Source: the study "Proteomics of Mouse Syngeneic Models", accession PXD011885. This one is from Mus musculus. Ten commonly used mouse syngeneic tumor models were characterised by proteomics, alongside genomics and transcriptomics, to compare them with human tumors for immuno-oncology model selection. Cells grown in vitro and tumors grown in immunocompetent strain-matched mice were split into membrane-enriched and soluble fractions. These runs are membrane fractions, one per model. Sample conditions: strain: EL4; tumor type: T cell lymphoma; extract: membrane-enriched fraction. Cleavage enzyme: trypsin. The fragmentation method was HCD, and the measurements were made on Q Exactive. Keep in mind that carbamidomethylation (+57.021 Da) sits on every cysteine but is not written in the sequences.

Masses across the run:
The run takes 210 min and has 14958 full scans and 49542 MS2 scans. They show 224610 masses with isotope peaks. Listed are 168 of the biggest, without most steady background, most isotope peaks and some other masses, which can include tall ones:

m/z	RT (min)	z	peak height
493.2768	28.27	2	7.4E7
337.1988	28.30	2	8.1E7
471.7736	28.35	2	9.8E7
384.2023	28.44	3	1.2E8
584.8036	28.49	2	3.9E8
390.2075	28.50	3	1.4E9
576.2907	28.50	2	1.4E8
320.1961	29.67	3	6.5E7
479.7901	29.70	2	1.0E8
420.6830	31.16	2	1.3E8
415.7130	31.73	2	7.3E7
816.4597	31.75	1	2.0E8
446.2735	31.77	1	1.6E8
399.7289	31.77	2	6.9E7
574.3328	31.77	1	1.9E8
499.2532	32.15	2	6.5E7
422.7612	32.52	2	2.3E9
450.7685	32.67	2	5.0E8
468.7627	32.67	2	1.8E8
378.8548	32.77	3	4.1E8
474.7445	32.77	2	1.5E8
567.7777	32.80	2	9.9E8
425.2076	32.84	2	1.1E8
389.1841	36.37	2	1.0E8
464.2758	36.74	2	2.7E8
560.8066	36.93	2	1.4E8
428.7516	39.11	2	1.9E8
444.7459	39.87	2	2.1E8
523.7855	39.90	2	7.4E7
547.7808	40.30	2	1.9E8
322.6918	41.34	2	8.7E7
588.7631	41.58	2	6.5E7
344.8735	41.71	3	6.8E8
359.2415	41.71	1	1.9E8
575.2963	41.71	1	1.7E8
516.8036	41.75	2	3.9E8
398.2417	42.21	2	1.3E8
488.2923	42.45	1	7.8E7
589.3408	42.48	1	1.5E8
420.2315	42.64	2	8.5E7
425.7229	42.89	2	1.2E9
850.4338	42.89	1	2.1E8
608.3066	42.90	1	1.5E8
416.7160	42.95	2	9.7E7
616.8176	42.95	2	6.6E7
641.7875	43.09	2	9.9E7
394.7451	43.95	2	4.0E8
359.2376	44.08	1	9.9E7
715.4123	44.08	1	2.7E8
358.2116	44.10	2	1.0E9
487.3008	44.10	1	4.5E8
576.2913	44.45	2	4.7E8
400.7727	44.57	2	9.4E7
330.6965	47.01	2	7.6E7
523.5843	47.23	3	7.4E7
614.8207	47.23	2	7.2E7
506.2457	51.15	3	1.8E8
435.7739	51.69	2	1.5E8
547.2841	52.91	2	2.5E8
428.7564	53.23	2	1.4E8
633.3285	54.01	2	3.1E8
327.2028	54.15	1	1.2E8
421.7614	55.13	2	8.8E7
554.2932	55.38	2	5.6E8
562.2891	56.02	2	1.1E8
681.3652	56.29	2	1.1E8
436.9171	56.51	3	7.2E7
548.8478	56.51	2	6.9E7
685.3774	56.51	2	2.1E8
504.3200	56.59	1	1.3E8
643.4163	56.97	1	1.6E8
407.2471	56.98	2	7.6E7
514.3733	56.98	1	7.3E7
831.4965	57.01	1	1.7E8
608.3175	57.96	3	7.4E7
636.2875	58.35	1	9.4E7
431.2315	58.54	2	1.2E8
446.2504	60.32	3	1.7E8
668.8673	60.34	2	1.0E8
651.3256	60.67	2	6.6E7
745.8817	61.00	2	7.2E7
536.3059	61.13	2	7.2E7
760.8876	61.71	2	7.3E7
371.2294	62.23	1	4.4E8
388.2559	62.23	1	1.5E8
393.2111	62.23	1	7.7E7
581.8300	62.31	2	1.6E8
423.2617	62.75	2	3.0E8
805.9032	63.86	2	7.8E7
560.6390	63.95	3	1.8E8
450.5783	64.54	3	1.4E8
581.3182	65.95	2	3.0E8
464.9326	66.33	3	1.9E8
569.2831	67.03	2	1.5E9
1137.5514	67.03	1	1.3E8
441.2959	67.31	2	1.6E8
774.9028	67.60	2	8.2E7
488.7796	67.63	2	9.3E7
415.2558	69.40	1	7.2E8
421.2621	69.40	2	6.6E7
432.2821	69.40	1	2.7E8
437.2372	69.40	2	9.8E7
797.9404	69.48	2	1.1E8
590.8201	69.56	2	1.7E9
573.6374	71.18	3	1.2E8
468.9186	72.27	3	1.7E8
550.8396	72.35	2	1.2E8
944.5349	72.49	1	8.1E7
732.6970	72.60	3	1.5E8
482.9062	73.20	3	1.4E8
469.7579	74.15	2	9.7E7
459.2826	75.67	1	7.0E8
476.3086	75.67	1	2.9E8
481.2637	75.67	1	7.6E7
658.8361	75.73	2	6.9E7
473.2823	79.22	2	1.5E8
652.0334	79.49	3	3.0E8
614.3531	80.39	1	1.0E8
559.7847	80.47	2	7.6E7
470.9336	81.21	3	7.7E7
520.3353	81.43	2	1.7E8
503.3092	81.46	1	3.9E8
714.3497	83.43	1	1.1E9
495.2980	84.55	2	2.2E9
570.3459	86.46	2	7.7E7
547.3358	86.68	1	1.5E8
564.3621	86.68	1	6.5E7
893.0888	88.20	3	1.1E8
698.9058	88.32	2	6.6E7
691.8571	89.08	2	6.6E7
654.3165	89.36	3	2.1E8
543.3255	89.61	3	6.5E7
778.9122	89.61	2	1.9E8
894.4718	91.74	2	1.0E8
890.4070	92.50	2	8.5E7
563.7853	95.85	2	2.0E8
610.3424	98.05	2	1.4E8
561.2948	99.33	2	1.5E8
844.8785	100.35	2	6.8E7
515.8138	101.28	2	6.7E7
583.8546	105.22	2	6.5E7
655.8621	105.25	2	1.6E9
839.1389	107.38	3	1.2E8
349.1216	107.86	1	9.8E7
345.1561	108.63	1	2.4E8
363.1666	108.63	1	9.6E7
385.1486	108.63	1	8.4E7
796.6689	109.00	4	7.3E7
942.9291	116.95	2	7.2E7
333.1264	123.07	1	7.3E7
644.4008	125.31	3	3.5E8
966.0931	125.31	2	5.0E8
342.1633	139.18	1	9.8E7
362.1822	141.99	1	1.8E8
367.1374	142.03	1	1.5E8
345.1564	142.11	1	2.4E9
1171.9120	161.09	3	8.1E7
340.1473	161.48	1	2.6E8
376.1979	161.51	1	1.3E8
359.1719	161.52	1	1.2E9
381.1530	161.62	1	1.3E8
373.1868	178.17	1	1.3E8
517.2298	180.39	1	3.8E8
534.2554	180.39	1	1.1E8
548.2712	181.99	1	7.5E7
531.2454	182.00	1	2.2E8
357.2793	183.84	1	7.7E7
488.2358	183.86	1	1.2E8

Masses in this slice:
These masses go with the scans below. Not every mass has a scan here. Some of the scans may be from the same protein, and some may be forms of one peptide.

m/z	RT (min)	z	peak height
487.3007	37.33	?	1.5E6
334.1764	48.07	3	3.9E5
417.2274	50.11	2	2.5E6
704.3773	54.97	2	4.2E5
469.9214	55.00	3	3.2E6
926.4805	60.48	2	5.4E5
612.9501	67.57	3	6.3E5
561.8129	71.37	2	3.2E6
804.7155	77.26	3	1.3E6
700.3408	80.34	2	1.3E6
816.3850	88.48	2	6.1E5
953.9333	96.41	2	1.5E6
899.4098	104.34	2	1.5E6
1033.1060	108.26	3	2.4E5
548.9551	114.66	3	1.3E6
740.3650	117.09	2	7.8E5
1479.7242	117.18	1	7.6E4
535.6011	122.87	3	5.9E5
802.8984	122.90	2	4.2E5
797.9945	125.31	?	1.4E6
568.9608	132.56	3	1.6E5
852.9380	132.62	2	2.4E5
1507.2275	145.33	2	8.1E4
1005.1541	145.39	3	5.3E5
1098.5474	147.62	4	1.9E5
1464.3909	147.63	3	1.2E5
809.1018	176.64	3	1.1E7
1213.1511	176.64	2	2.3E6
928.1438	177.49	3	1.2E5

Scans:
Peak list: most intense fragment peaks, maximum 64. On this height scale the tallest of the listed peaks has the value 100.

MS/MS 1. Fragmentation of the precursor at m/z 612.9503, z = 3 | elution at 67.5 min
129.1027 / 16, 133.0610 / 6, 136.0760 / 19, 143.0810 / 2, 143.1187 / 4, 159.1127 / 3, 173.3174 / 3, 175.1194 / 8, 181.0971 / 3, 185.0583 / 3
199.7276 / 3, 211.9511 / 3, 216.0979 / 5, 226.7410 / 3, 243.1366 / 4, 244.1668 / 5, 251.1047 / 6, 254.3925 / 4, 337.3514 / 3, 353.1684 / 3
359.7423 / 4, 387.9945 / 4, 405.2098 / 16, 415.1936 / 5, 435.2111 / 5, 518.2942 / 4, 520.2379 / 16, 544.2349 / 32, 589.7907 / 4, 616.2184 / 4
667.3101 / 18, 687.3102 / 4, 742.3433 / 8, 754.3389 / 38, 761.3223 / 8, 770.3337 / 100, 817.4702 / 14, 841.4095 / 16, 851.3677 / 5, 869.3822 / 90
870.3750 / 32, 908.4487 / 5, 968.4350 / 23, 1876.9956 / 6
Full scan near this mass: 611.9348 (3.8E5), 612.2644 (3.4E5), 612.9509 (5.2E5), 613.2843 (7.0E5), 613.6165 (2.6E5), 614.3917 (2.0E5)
Fragment matches: [(175.1194, "y1 +R"), (405.2098, "y3 +TE"), (520.2379, "y4 +D"), (667.3101, "y5 +F"), (754.3389, "y6 +S"), (968.4350, "y8 +VD"), (415.1936, "b3 +REE"), (544.2349, "b4 +E"), (770.3337, "b6 +PE"), (742.3433, "a6")]
What it could be:
- REEEPEVVDSFDTER, very strong, 99%

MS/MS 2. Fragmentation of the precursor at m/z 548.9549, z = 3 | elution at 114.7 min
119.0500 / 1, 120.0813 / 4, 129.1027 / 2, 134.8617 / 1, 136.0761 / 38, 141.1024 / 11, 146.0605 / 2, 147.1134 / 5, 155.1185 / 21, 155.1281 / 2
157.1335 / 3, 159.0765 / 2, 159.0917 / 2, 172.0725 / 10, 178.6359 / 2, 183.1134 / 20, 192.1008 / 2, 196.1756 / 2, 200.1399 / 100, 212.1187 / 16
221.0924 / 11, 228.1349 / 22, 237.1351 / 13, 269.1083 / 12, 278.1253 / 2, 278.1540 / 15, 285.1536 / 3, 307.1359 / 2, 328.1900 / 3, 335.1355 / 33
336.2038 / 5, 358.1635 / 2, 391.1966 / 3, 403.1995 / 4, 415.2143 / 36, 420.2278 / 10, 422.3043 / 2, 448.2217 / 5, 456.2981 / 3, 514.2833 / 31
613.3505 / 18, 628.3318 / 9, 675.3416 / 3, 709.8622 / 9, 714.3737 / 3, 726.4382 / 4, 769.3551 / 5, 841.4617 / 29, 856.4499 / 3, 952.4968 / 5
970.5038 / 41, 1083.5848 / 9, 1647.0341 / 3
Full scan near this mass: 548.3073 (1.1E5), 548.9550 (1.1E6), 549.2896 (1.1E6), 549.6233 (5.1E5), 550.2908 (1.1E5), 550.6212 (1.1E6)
Fragment matches: [(147.1134, "y1 +K"), (278.1540, "y2 +M"), (415.2143, "y3 +H"), (514.2833, "y4 +V"), (613.3505, "y5 +V"), (726.4382, "y6 +L"), (841.4617, "y7 +D"), (970.5038, "y8 +E"), (1083.5848, "y9 +I"), (228.1349, "b2 +NI"), (391.1966, "b3 +Y"), (448.2217, "b4 +G"), (675.3416, "b6 +NI"), (129.1027, "y1-H2O"), (952.4968, "y8-H2O"), (200.1399, "a2"), (420.2278, "a4"), (172.0725, "int. GN"), (221.0924, "int. YG"), (237.1351, "int. VH"), (269.1083, "int. HM"), (328.1900, "int. DLV"), (335.1355, "int. YGN"), (336.2038, "int. VVH"), (358.1635, "int. IED"), (136.0761, "imm(Y)")]
What it could be:
- NIYGNIEDLVVHMK, very strong, 99%

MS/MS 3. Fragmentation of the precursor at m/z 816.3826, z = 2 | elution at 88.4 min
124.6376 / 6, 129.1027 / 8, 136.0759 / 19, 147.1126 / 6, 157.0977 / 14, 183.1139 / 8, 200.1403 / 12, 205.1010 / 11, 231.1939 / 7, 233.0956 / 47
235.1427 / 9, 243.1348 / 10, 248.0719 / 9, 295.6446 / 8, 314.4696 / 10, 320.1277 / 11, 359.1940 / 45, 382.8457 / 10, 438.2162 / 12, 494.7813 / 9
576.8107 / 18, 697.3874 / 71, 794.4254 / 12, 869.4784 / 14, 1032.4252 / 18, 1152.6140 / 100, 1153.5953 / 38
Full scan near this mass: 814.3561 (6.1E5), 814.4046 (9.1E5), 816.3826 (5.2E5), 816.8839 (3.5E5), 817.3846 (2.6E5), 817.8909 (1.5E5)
Fragment matches: [(147.1126, "y1 +K"), (359.1940, "y3 +PD"), (697.3874, "y6 +PQL"), (869.4784, "y8 +AT"), (1152.6140, "y10 +PW"), (576.8107, "y10²⁺"), (233.0956, "b2 +TM"), (320.1277, "b3 +S"), (1032.4252, "b9"), (129.1027, "y1-H2O"), (205.1010, "a2"), (248.0719, "int. SC")]
What it could be:
- TMSCPWATPQLPDK, very strong, 99%

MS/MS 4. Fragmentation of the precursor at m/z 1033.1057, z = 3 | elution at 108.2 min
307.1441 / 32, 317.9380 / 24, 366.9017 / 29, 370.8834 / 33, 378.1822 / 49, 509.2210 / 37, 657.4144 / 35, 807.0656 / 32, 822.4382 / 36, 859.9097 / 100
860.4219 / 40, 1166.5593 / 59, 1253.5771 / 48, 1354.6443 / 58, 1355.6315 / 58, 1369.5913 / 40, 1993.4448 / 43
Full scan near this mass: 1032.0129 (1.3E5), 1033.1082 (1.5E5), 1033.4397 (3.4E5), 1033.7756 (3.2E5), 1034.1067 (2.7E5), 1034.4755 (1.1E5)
Fragment matches: [(307.1441, "y2 +CK"), (378.1822, "y3 +A"), (509.2210, "y4 +M"), (1166.5593, "y11"), (1253.5771, "y12 +S"), (1354.6443, "y13 +T")]
What it could be:
- MTCSLFNGGPDSCGCVTSGGTESILMACK, weak, 60%

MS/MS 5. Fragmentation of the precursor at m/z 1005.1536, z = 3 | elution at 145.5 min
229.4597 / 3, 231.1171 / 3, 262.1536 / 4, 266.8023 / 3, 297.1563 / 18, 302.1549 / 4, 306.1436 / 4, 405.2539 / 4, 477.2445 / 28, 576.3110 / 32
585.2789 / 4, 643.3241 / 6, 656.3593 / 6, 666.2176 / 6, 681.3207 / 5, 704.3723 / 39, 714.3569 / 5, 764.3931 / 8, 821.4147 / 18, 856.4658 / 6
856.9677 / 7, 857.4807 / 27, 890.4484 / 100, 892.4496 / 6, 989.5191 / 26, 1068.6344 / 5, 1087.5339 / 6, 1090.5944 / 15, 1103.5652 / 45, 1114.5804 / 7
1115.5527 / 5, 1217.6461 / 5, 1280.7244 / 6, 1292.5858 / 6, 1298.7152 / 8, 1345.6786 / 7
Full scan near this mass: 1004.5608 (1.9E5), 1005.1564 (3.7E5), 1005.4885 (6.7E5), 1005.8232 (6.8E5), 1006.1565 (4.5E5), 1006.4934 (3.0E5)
Fragment matches: [(262.1536, "y2 +SR"), (477.2445, "y4 +NT"), (576.3110, "y5 +V"), (704.3723, "y6 +Q"), (890.4484, "y7 +W"), (989.5191, "y8 +V"), (1103.5652, "y9 +N"), (1345.6786, "y11 +EL"), (306.1436, "b3 +GFT"), (1114.5804, "b11-H2O"), (1115.5527, "b11-NH3"), (297.1563, "int. PAQ"), (643.3241, "int. PAQFQA")]
What it could be:
- GFTPAQFQAALDEYEELNVWQVNTSR, strong, 90%
Another precursor seems to contribute: KEVVEAVTIVETPPMVVVGIVGYVETPR, charge 3, m/z 1004.23; its peaks: b6 656.3593, y6 764.3931, y7 821.4147, b10 1068.6344, y10 1090.5944, b12 1298.7152

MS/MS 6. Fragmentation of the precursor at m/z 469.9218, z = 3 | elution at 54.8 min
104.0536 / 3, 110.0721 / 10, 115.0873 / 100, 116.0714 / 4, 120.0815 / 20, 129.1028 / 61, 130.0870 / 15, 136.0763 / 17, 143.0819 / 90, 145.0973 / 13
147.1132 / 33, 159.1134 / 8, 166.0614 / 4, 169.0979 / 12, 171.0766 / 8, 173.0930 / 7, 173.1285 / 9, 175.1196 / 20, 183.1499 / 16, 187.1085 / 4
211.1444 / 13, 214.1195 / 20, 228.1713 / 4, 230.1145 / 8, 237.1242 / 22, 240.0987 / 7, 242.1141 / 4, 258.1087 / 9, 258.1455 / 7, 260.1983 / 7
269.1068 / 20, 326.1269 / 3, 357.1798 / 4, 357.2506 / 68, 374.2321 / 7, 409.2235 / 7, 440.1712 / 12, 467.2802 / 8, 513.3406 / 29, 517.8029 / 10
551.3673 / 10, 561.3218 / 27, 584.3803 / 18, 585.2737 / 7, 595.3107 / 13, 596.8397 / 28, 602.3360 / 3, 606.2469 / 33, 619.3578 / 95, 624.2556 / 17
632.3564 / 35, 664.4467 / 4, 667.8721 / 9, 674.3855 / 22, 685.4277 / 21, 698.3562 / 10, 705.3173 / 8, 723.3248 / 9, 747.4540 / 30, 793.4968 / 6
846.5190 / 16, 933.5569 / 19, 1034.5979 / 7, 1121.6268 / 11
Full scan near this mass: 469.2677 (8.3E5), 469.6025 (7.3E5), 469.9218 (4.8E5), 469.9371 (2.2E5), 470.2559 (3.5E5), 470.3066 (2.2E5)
Fragment matches: [(147.1132, "y1 +K"), (260.1983, "y2 +L"), (357.2506, "y3 +P"), (513.3406, "y5 +GV"), (584.3803, "y6 +A"), (685.4277, "y7 +T"), (269.1068, "b2 +MH"), (326.1269, "b3 +G"), (440.1712, "b5 +GG"), (624.2556, "b7 +PS"), (723.3248, "b8 +V"), (129.1028, "y1-H2O"), (130.0870, "y1-NH3"), (1121.6268, "y13-H2O"), (561.3218, "y13-H2O²⁺"), (606.2469, "b7-H2O"), (705.3173, "b8-H2O"), (230.1145, "int. TAG"), (242.1141, "int. GPS"), (104.0536, "imm(M)"), (110.0721, "imm(H)")]
What it could be:
- MHGGGPSVTAGVPLK, very strong, 99%

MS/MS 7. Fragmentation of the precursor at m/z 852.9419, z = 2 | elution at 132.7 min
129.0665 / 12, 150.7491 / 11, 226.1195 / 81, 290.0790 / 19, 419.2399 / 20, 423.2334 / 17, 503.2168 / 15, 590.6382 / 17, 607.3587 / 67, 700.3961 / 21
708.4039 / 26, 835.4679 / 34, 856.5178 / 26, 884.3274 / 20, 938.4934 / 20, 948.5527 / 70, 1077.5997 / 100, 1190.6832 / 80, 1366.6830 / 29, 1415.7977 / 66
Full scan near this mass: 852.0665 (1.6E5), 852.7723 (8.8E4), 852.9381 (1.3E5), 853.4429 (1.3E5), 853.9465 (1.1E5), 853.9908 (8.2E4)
Fragment matches: [(423.2334, "y3 +FTR"), (607.3587, "y5 +LA"), (835.4679, "y7 +LD"), (948.5527, "y8 +L"), (1077.5997, "y9 +E"), (1190.6832, "y10 +L"), (1415.7977, "y12 +PQ"), (708.4039, "y12²⁺"), (290.0790, "b2 +EC"), (226.1195, "int. PQ")]
What it could be:
- ECPQLELLDLAFTR, very strong, 99%

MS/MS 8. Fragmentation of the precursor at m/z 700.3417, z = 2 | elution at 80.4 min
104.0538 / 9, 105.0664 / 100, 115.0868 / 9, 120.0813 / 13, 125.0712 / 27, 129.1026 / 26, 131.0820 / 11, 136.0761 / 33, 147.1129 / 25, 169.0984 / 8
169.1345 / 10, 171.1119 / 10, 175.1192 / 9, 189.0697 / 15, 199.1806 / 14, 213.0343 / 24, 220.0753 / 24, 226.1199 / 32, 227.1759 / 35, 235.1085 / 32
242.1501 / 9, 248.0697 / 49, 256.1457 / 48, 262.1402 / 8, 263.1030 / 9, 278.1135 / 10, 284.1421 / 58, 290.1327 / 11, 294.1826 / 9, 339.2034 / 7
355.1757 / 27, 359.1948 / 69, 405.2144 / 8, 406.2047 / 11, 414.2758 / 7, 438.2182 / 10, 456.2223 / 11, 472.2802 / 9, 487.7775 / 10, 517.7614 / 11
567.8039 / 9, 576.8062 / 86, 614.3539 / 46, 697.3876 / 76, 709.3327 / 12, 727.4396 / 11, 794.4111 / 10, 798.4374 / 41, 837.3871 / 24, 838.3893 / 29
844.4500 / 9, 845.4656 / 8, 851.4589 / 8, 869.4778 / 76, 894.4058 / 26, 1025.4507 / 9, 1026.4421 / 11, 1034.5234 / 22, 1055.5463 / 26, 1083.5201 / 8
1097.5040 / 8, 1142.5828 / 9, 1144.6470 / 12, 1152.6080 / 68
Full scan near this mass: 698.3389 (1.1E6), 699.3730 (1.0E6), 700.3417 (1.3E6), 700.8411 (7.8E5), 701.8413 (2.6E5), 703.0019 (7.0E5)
Against scan 3, this peptide measures about 232.08 Da lighter. Shared peaks include scan 3's y1, y3, y6, y8, y10 and y10²⁺.
Fragment matches: [(147.1129, "y1 +K"), (262.1402, "y2 +D"), (359.1948, "y3 +P"), (472.2802, "y4 +L"), (697.3876, "y6 +PQ"), (798.4374, "y7 +T"), (869.4778, "y8 +A"), (1055.5463, "y9 +W"), (1152.6080, "y10 +P"), (576.8062, "y10²⁺"), (248.0697, "b2 +SC"), (129.1026, "y1-H2O"), (851.4589, "y8-H2O"), (567.8039, "y10-H2O²⁺"), (220.0753, "a2"), (339.2034, "int. PQL"), (355.1757, "int. PWA"), (456.2223, "int. PWAT")]
What it could be:
- SCPWATPQLPDK, very strong, 99%

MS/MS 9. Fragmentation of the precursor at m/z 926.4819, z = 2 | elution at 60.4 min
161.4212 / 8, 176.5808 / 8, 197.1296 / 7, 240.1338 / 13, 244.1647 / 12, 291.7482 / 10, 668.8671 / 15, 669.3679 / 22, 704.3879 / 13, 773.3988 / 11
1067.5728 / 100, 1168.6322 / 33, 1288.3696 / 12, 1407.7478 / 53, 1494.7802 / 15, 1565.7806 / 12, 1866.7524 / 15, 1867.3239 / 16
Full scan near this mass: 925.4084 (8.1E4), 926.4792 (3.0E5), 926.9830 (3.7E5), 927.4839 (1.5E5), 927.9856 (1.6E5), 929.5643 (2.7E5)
Fragment matches: [(244.1647, "y2 +PK"), (1067.5728, "y11"), (1168.6322, "y12 +T"), (1407.7478, "y15 +PAA"), (1494.7802, "y16 +S"), (240.1338, "int. PAA")]
What it could be:
- SAAGASPAATPAAPESGTIPK, strong, 90%

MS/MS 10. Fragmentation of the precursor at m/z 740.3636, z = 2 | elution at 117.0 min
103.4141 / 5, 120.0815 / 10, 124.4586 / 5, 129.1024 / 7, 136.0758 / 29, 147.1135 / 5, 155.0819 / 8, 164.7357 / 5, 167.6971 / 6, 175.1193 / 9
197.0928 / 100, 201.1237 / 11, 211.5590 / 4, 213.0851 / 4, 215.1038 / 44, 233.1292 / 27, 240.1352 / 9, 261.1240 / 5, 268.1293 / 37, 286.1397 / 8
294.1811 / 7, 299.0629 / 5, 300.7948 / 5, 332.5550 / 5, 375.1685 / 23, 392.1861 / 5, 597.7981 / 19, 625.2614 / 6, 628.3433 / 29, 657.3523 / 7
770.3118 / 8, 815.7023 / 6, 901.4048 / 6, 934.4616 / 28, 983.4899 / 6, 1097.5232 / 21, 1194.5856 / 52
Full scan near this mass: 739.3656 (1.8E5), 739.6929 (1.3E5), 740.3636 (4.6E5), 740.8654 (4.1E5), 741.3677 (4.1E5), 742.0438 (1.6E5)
Fragment matches: [(147.1135, "y1 +K"), (294.1811, "y2 +F"), (657.3523, "y5 +SYI"), (934.4616, "y7 +NY"), (1097.5232, "y8 +Y"), (1194.5856, "y9 +P"), (597.7981, "y9²⁺"), (215.1038, "b2 +[+42.0106]-AT"), (286.1397, "b3 +A"), (129.1024, "y1-H2O"), (197.0928, "b2-H2O"), (268.1293, "b3-H2O"), (233.1292, "int. PY-CO"), (261.1240, "int. PY"), (375.1685, "int. PYN"), (625.2614, "int. PYNYS"), (120.0815, "imm(F)"), (136.0758, "imm(Y)")]
What it could be:
- [+42.0106]-ATAPYNYSYIFK, very strong, 99%

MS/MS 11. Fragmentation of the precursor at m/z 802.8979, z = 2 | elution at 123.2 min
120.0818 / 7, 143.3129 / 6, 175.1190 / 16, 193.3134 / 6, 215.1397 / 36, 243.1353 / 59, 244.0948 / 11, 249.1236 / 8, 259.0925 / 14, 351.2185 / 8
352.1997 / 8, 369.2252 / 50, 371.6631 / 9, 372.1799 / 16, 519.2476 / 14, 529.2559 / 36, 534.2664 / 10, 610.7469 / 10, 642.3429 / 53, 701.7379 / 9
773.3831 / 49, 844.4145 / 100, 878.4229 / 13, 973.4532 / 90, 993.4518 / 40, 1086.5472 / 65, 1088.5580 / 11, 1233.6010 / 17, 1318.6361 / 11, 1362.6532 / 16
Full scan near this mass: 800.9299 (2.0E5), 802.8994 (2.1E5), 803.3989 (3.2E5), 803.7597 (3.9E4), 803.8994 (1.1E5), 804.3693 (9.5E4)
Fragment matches: [(175.1190, "y1 +R"), (369.2252, "y3 +PP"), (529.2559, "y4 +C"), (642.3429, "y5 +L"), (773.3831, "y6 +M"), (844.4145, "y7 +A"), (973.4532, "y8 +E"), (1086.5472, "y9 +L"), (1233.6010, "y10 +F"), (1362.6532, "y11 +E"), (243.1353, "b2 +IE"), (372.1799, "b3 +E"), (519.2476, "b4 +F"), (352.1997, "y3-NH3"), (215.1397, "a2"), (259.0925, "int. EE"), (120.0818, "imm(F)")]
What it could be:
- IEEFLEAMLCPPR, very strong, 99%

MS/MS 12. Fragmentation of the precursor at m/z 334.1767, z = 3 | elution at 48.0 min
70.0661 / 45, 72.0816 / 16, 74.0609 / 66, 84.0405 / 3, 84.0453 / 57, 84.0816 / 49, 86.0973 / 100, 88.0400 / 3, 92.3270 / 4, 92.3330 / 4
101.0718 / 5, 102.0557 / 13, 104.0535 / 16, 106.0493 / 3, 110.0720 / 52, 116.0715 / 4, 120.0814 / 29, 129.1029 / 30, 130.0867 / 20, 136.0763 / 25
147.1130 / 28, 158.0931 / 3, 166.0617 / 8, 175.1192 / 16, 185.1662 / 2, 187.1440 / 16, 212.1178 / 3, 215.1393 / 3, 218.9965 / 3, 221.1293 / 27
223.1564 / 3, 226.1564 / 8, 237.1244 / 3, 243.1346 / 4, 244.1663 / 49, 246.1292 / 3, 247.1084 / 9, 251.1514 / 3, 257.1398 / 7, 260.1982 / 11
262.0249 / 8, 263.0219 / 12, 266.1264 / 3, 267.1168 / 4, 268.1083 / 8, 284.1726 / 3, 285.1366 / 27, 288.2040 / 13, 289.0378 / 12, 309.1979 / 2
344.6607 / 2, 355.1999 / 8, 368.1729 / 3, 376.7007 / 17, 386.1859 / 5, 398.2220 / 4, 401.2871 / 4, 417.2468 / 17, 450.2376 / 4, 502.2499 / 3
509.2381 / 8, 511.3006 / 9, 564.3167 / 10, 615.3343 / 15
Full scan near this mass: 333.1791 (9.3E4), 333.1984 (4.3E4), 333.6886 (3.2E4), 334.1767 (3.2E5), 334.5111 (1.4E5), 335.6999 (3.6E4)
Fragment matches: [(147.1130, "y1 +K"), (74.0609, "y1²⁺"), (244.1663, "y2 +P"), (502.2499, "y4 +EE"), (615.3343, "y5 +I"), (376.7007, "y6²⁺ +H"), (450.2376, "y7²⁺ +F"), (386.1859, "b3 +TFH"), (129.1029, "y1-H2O"), (130.0867, "y1-NH3"), (226.1564, "y2-H2O"), (355.1999, "y3-H2O"), (368.1729, "b3-H2O"), (221.1293, "a2"), (215.1393, "int. IE-CO"), (223.1564, "int. HI-CO"), (243.1346, "int. IE"), (251.1514, "int. HI"), (257.1398, "int. FH-CO"), (285.1366, "int. FH"), (398.2220, "int. FHI"), (509.2381, "int. HIEE"), (70.0661, "imm(P)"), (84.0453, "imm(E-H2O)"), (84.0816, "imm(K-NH3)"), (86.0973, "imm(L/I)"), (102.0557, "imm(E)"), (110.0720, "imm(H)"), (120.0814, "imm(F)")]
What it could be:
- TFHIEEPK, very strong, 99%

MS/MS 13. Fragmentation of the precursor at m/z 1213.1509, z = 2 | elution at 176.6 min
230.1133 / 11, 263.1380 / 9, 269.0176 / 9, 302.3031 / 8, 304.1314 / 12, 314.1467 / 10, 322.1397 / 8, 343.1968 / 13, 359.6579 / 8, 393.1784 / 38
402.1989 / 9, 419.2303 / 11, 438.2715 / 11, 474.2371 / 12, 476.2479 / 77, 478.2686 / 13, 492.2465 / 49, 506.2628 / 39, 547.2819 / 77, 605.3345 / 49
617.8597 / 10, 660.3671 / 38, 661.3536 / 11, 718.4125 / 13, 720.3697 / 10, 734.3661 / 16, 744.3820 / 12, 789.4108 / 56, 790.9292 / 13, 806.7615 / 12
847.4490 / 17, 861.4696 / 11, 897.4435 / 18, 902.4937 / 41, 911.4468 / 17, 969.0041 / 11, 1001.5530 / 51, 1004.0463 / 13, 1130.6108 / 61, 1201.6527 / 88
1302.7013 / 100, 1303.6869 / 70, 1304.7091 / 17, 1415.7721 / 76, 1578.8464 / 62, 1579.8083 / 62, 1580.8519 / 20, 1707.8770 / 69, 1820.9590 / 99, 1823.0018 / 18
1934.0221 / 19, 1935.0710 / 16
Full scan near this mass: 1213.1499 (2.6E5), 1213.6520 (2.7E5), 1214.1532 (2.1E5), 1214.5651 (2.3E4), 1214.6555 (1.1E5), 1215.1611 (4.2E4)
Fragment matches: [(419.2303, "y4"), (476.2479, "y5 +G"), (547.2819, "y6 +A"), (660.3671, "y7 +L"), (789.4108, "y8 +E"), (902.4937, "y9 +L"), (1001.5530, "y10 +V"), (1130.6108, "y11 +E"), (1201.6527, "y12 +A"), (1302.7013, "y13 +T"), (1415.7721, "y14 +L"), (1578.8464, "y15 +Y"), (1707.8770, "y16 +E"), (1820.9590, "y17 +L"), (1934.0221, "y18 +I"), (263.1380, "b2 +VY"), (492.2465, "b5 +SAA"), (605.3345, "b6 +I"), (718.4125, "b7 +L"), (847.4490, "b8 +E"), (402.1989, "y4-NH3"), (474.2371, "b5-H2O"), (230.1133, "int. SAA"), (304.1314, "int. YSA-H2O"), (314.1467, "int. AGNA"), (322.1397, "int. YSA"), (343.1968, "int. SAAI"), (393.1784, "int. YSAA")]
What it could be:
- VYSAAILEYLTAEVLELAGNASK, very strong, 99%

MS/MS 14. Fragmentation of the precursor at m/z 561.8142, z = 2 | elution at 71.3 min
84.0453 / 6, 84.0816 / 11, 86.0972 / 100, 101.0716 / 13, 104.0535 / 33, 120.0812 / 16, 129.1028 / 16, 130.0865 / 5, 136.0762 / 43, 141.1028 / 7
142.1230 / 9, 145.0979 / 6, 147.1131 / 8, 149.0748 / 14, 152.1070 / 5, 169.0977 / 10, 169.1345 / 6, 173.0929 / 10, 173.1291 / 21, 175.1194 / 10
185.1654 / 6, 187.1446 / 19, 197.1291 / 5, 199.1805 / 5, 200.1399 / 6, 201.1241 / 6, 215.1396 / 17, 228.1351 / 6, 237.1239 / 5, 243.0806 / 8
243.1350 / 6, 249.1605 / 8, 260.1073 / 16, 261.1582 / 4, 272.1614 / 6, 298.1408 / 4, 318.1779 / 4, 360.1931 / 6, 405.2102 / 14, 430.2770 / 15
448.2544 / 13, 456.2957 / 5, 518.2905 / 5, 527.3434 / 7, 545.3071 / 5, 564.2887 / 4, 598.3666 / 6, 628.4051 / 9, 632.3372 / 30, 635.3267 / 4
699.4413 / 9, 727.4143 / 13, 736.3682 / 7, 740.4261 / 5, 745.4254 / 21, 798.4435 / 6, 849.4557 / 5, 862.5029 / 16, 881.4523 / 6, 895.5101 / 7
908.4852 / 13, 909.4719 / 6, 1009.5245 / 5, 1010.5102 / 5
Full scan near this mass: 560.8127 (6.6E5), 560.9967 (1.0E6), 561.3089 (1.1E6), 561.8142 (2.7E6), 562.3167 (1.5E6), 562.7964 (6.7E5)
Fragment matches: [(147.1131, "y1 +K"), (261.1582, "y2 +N"), (318.1779, "y3 +G"), (405.2102, "y4 +S"), (518.2905, "y5 +L"), (632.3372, "y6 +N"), (745.4254, "y7 +L"), (908.4852, "y8 +Y"), (1009.5245, "y9 +T"), (215.1396, "b2 +LT"), (129.1028, "y1-H2O"), (130.0865, "y1-NH3"), (727.4143, "y7-H2O"), (197.1291, "b2-H2O"), (360.1931, "b3-H2O"), (187.1446, "a2"), (173.1291, "int. LS-CO"), (200.1399, "int. LN-CO"), (201.1241, "int. LS"), (228.1351, "int. LN"), (84.0816, "imm(K-NH3)"), (86.0972, "imm(L/I)"), (136.0762, "imm(Y)")]
What it could be:
- LTYLNLSGNK, very strong, 99%

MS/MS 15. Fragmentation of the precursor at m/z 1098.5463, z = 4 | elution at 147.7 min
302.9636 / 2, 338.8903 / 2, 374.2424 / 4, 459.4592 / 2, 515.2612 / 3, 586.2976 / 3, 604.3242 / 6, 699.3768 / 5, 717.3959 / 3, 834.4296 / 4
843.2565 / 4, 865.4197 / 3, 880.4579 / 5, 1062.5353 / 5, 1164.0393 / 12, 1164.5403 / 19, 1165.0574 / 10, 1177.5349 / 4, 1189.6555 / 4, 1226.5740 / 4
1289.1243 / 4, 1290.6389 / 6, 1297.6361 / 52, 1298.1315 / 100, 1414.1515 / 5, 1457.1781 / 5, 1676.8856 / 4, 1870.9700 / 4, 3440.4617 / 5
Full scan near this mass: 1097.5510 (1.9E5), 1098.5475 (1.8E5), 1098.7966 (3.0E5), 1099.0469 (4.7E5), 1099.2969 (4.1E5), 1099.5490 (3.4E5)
Fragment matches: [(374.2424, "y3 +QVK"), (604.3242, "y5 +TE"), (834.4296, "y7 +TE"), (1062.5353, "y9 +LD"), (1177.5349, "y10 +D"), (1290.6389, "y11 +I"), (1164.0393, "y19²⁺"), (1297.6361, "y22²⁺ +PGL"), (865.4197, "y22³⁺"), (1457.1781, "y25²⁺ +STM"), (717.3959, "b8"), (880.4579, "b9 +Y"), (1189.6555, "b12 +PLV"), (1289.1243, "y22-NH3²⁺"), (586.2976, "b7-H2O"), (699.3768, "b8-H2O"), (1164.5403, "y19²⁺+i"), (1298.1315, "y22²⁺+i")]
What it could be:
- ASIGAGFIYPLVGTMSTMPGLPTRPCFYDIDLDTETEQVK, strong, 90%

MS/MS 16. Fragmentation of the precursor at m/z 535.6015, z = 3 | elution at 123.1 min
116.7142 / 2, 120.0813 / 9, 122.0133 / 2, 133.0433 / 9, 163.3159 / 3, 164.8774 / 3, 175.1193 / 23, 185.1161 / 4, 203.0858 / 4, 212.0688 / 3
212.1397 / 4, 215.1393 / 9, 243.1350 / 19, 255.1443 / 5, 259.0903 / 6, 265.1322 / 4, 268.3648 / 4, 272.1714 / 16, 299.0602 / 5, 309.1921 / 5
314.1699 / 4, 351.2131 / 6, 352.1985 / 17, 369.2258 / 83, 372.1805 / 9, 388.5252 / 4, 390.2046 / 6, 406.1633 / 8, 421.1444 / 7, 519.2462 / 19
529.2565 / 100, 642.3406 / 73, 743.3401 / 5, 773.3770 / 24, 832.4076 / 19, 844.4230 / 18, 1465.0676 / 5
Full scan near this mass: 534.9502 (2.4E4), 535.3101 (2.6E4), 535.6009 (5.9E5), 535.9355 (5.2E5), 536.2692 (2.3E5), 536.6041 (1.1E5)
The same neutral mass as scan 11, at another charge and at about the same time. Recurring here: scan 11's b3, b4, y1, y3, y4, y5, y6 and y7.
Fragment matches: [(175.1193, "y1 +R"), (272.1714, "y2 +P"), (369.2258, "y3 +P"), (185.1161, "y3²⁺"), (529.2565, "y4 +C"), (265.1322, "y4²⁺"), (642.3406, "y5 +L"), (773.3770, "y6 +M"), (844.4230, "y7 +A"), (243.1350, "b2 +IE"), (372.1805, "b3 +E"), (519.2462, "b4 +F"), (832.4076, "b7 +LEA"), (255.1443, "y2-NH3"), (351.2131, "y3-H2O"), (352.1985, "y3-NH3"), (215.1393, "a2"), (203.0858, "int. AM"), (314.1699, "int. LEA"), (390.2046, "int. EFL"), (406.1633, "int. EEF"), (120.0813, "imm(F)"), (133.0433, "imm(C(cam))")]
What it could be:
- IEEFLEAMLCPPR, very strong, 99%

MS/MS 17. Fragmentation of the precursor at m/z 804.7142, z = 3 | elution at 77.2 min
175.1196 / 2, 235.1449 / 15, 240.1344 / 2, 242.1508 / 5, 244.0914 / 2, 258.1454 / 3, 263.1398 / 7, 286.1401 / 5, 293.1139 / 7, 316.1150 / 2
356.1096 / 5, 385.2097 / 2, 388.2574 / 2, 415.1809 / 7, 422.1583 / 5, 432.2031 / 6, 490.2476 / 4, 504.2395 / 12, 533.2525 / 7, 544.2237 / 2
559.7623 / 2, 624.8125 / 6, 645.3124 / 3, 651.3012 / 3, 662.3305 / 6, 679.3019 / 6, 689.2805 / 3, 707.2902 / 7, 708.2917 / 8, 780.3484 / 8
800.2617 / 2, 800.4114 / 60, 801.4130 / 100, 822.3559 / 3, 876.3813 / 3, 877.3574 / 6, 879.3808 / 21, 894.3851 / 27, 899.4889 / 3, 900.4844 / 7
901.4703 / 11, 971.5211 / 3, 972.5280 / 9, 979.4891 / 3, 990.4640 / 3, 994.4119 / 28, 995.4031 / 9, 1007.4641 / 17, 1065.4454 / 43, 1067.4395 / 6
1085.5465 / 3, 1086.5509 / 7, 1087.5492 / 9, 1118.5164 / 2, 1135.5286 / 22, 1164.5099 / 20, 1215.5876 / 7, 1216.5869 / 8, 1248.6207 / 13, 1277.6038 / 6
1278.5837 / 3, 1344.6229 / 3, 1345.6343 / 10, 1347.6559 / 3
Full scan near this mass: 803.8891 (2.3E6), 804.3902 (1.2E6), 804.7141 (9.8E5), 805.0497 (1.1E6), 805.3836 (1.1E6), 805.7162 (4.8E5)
Fragment matches: [(388.2574, "y3 +LQK"), (662.3305, "y5 +CN"), (822.3559, "y6 +C"), (879.3808, "y7 +G"), (994.4119, "y8 +D"), (1065.4454, "y9 +A"), (1164.5099, "y10 +V"), (1277.6038, "y11 +L"), (258.1454, "b2 +KE"), (651.3012, "b5 +YTE"), (780.3484, "b6 +E"), (894.3851, "b7 +N"), (1007.4641, "b8 +I"), (504.2395, "b8²⁺"), (1135.5286, "b9 +Q"), (1248.6207, "b10 +L"), (624.8125, "b10²⁺"), (645.3124, "y5-NH3"), (240.1344, "b2-H2O"), (876.3813, "b7-H2O"), (877.3574, "b7-NH3"), (1118.5164, "b9-NH3"), (559.7623, "b9-NH3²⁺"), (242.1508, "int. IQ"), (244.0914, "int. EN"), (286.1401, "int. VAD"), (293.1139, "int. EY")]
What it could be:
- KEYTEENIQLVADGCCNLQK, very strong, 99%
Another precursor seems to contribute: VYEEDAVPGLTPCR, charge 2, m/z 803.39; its peaks: y1 175.1196, b2 263.1398, y3 432.2031, y4 533.2525, b6 707.2902, y7 800.4114, y10 1085.5465

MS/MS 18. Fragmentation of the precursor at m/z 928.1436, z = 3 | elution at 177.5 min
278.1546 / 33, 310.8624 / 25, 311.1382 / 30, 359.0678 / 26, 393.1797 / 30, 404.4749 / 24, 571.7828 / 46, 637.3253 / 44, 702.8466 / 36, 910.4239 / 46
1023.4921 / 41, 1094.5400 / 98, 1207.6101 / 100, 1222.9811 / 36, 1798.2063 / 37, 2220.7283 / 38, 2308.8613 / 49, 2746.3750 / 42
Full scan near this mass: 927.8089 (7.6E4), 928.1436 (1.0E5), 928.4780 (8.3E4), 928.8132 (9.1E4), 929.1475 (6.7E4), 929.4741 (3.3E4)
Fragment matches: [(278.1546, "y2 +MK"), (393.1797, "y3 +D"), (910.4239, "y8"), (1023.4921, "y9 +L"), (1094.5400, "y10 +A"), (1207.6101, "y11 +L"), (311.1382, "b3-NH3")]
What it could be:
- QAQFDIAVASEIMAVLALTDSLTDMK as its M+1 isotope, weak, 60%

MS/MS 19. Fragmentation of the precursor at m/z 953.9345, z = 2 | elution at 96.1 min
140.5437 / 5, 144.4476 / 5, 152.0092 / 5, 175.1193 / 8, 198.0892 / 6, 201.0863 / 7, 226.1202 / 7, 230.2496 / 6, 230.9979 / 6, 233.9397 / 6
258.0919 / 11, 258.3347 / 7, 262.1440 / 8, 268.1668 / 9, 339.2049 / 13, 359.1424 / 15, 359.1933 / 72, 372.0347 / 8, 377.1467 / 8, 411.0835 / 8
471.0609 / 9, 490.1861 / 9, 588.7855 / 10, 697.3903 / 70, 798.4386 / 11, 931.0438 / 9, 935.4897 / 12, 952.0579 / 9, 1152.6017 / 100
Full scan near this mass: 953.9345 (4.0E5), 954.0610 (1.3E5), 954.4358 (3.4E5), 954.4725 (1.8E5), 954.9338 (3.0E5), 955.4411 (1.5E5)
Compared with scan 3, this peptide measures about 275.10 Da heavier. Recurring here: scan 3's y3, y6 and y10.
Fragment matches: [(262.1440, "y2 +DK"), (359.1933, "y3 +P"), (697.3903, "y6 +PQL"), (798.4386, "y7 +T"), (1152.6017, "y10 +PWA"), (377.1467, "b4"), (258.0919, "b3-H2O"), (359.1424, "b4-H2O"), (490.1861, "b5-H2O"), (226.1202, "int. PQ"), (339.2049, "int. PQL")]
What it could be:
- GSMTMSCPWATPQLPDK, strong, 90%

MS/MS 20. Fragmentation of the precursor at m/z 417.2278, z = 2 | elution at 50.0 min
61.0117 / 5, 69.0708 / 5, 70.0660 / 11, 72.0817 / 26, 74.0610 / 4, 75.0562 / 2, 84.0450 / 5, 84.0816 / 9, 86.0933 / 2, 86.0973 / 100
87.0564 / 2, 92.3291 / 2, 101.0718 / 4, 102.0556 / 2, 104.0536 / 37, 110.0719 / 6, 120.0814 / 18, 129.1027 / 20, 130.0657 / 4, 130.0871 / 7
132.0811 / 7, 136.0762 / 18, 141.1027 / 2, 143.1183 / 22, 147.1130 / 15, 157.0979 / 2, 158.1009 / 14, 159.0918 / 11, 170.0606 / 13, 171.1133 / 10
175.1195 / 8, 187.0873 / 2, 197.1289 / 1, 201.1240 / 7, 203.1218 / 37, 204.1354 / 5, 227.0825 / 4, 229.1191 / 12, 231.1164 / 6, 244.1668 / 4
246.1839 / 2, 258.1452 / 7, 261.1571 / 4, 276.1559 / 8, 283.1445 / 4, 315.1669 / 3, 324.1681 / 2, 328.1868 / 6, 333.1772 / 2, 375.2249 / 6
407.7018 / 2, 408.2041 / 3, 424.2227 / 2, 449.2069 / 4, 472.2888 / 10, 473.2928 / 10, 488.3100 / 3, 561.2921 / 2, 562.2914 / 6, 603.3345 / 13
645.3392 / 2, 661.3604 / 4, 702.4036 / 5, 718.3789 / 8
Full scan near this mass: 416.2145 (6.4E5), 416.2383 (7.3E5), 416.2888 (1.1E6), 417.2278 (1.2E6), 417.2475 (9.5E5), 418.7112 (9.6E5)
Fragment matches: [(147.1130, "y1 +K"), (276.1559, "y2 +E"), (375.2249, "y3 +V"), (488.3100, "y4 +I"), (603.3345, "y5 +D"), (702.4036, "y6 +V"), (231.1164, "b2 +MV"), (129.1027, "y1-H2O"), (130.0871, "y1-NH3"), (258.1452, "y2-H2O"), (203.1218, "a2"), (201.1240, "int. DI-CO"), (229.1191, "int. DI"), (328.1868, "int. VDI"), (72.0817, "imm(V)"), (84.0450, "imm(E-H2O)"), (84.0816, "imm(K-NH3)"), (86.0973, "imm(L/I)"), (102.0556, "imm(E)"), (104.0536, "imm(M)")]
What it could be:
- MVDIVEK, very strong, 99%

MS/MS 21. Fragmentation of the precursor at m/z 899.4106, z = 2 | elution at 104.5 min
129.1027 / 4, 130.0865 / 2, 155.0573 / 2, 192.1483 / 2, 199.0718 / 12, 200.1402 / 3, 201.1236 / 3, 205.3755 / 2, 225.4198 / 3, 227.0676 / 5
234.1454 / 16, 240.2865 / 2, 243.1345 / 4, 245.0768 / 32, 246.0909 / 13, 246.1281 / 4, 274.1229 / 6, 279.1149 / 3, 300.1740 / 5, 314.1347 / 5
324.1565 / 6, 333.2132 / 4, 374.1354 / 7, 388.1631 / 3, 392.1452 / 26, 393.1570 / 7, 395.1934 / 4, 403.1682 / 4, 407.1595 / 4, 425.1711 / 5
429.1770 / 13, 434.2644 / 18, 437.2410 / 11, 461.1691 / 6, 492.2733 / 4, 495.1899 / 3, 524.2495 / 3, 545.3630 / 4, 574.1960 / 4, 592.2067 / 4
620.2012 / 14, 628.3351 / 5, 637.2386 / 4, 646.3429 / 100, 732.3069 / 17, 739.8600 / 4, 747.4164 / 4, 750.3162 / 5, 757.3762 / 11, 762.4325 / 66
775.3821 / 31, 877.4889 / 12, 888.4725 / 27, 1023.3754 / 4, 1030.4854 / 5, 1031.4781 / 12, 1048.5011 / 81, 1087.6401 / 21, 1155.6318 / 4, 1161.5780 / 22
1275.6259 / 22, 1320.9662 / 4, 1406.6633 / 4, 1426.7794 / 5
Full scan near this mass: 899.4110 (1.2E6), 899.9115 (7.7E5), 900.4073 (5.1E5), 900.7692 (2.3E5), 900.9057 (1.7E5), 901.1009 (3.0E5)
Fragment matches: [(234.1454, "y2 +SK"), (333.2132, "y3 +V"), (434.2644, "y4 +T"), (646.3429, "y6 +PD"), (775.3821, "y7 +E"), (888.4725, "y8 +I"), (1048.5011, "y9 +C"), (1161.5780, "y10 +I"), (1275.6259, "y11 +N"), (1406.6633, "y12 +M"), (245.0768, "b2 +ED"), (392.1452, "b3 +F"), (637.2386, "b5 +MN"), (750.3162, "b6 +I"), (129.1027, "y1-H2O"), (130.0865, "y1-NH3"), (628.3351, "y6-H2O"), (757.3762, "y7-H2O"), (1030.4854, "y9-H2O"), (1031.4781, "y9-NH3"), (227.0676, "b2-H2O"), (374.1354, "b3-H2O"), (620.2012, "b5-NH3"), (732.3069, "b6-H2O"), (201.1236, "int. TV"), (243.1345, "int. IE"), (246.0909, "int. MN"), (246.1281, "int. IC-CO"), (274.1229, "int. IC"), (279.1149, "int. FM"), (314.1347, "int. PDT"), (388.1631, "int. NIC"), (393.1570, "int. FMN"), (403.1682, "int. CIE")]
What it could be:
- EDFMNICIEPDTVSK, very strong, 99%

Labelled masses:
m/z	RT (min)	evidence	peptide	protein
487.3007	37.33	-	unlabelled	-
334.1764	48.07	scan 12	TFHIEEPK	Pigt
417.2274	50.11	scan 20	MVDIVEK	Mcm7
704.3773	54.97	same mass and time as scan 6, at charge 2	MHGGGPSVTAGVPLK	Mthfd1l
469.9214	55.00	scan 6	MHGGGPSVTAGVPLK	Mthfd1l
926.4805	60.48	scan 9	SAAGASPAATPAAPESGTIPK	Agps
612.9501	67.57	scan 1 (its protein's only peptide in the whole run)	REEEPEVVDSFDTER	Mrpl55 (rests on one peptide)
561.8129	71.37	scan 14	LTYLNLSGNK	Anp32e
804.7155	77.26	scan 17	KEYTEENIQLVADGCCNLQK	Mthfd1l
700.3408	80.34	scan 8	SCPWATPQLPDK	Mthfd1l
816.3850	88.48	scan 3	TMSCPWATPQLPDK	Mthfd1l
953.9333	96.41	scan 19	GSMTMSCPWATPQLPDK	Mthfd1l
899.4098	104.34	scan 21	EDFMNICIEPDTVSK	Agk
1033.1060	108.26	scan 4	MTCSLFNGGPDSCGCVTSGGTESILMACK (uncertain)	Sgpl1, if the peptide is right
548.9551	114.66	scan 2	NIYGNIEDLVVHMK	Agps
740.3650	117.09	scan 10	[+42.0106]-ATAPYNYSYIFK	Rab14
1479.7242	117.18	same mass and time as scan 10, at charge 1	[+42.0106]-ATAPYNYSYIFK	Rab14
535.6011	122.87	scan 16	IEEFLEAMLCPPR	Clic1
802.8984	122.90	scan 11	IEEFLEAMLCPPR	Clic1
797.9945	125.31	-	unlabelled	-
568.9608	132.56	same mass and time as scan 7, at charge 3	ECPQLELLDLAFTR	Cd180
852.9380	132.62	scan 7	ECPQLELLDLAFTR	Cd180
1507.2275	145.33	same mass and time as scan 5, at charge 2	GFTPAQFQAALDEYEELNVWQVNTSR	Mcm7
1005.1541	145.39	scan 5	GFTPAQFQAALDEYEELNVWQVNTSR	Mcm7
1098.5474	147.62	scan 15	ASIGAGFIYPLVGTMSTMPGLPTRPCFYDIDLDTETEQVK	Mthfd1l
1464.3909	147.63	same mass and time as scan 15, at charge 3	ASIGAGFIYPLVGTMSTMPGLPTRPCFYDIDLDTETEQVK	Mthfd1l
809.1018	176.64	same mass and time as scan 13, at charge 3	VYSAAILEYLTAEVLELAGNASK	H2az1 (or a close relative)
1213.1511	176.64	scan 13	VYSAAILEYLTAEVLELAGNASK	H2az1 (or a close relative)
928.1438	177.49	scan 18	QAQFDIAVASEIMAVLALTDSLTDMK as its M+1 isotope (uncertain)	Mthfd1l, if the peptide is right

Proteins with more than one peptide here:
- Scans 2 and 9: 2 peptides of Alkyldihydroxyacetonephosphate synthase, peroxisomal (Agps, Q8C0I1). These scans cover residues 52-72 and 311-324 of its 645 residues.
- Scans 3, 6, 8, 15, 17 and 19: 6 peptides of Monofunctional C1-tetrahydrofolate synthase, mitochondrial (Mthfd1l, Q3V3R1). These scans cover residues 243-259, 748-782 and 935-974 of its 977 residues. Scan 18 may belong here too.
- Scans 5 and 20: 2 peptides of DNA replication licensing factor MCM7 (Mcm7, Q61881). These scans cover residues 621-627 and 688-713 of its 719 residues.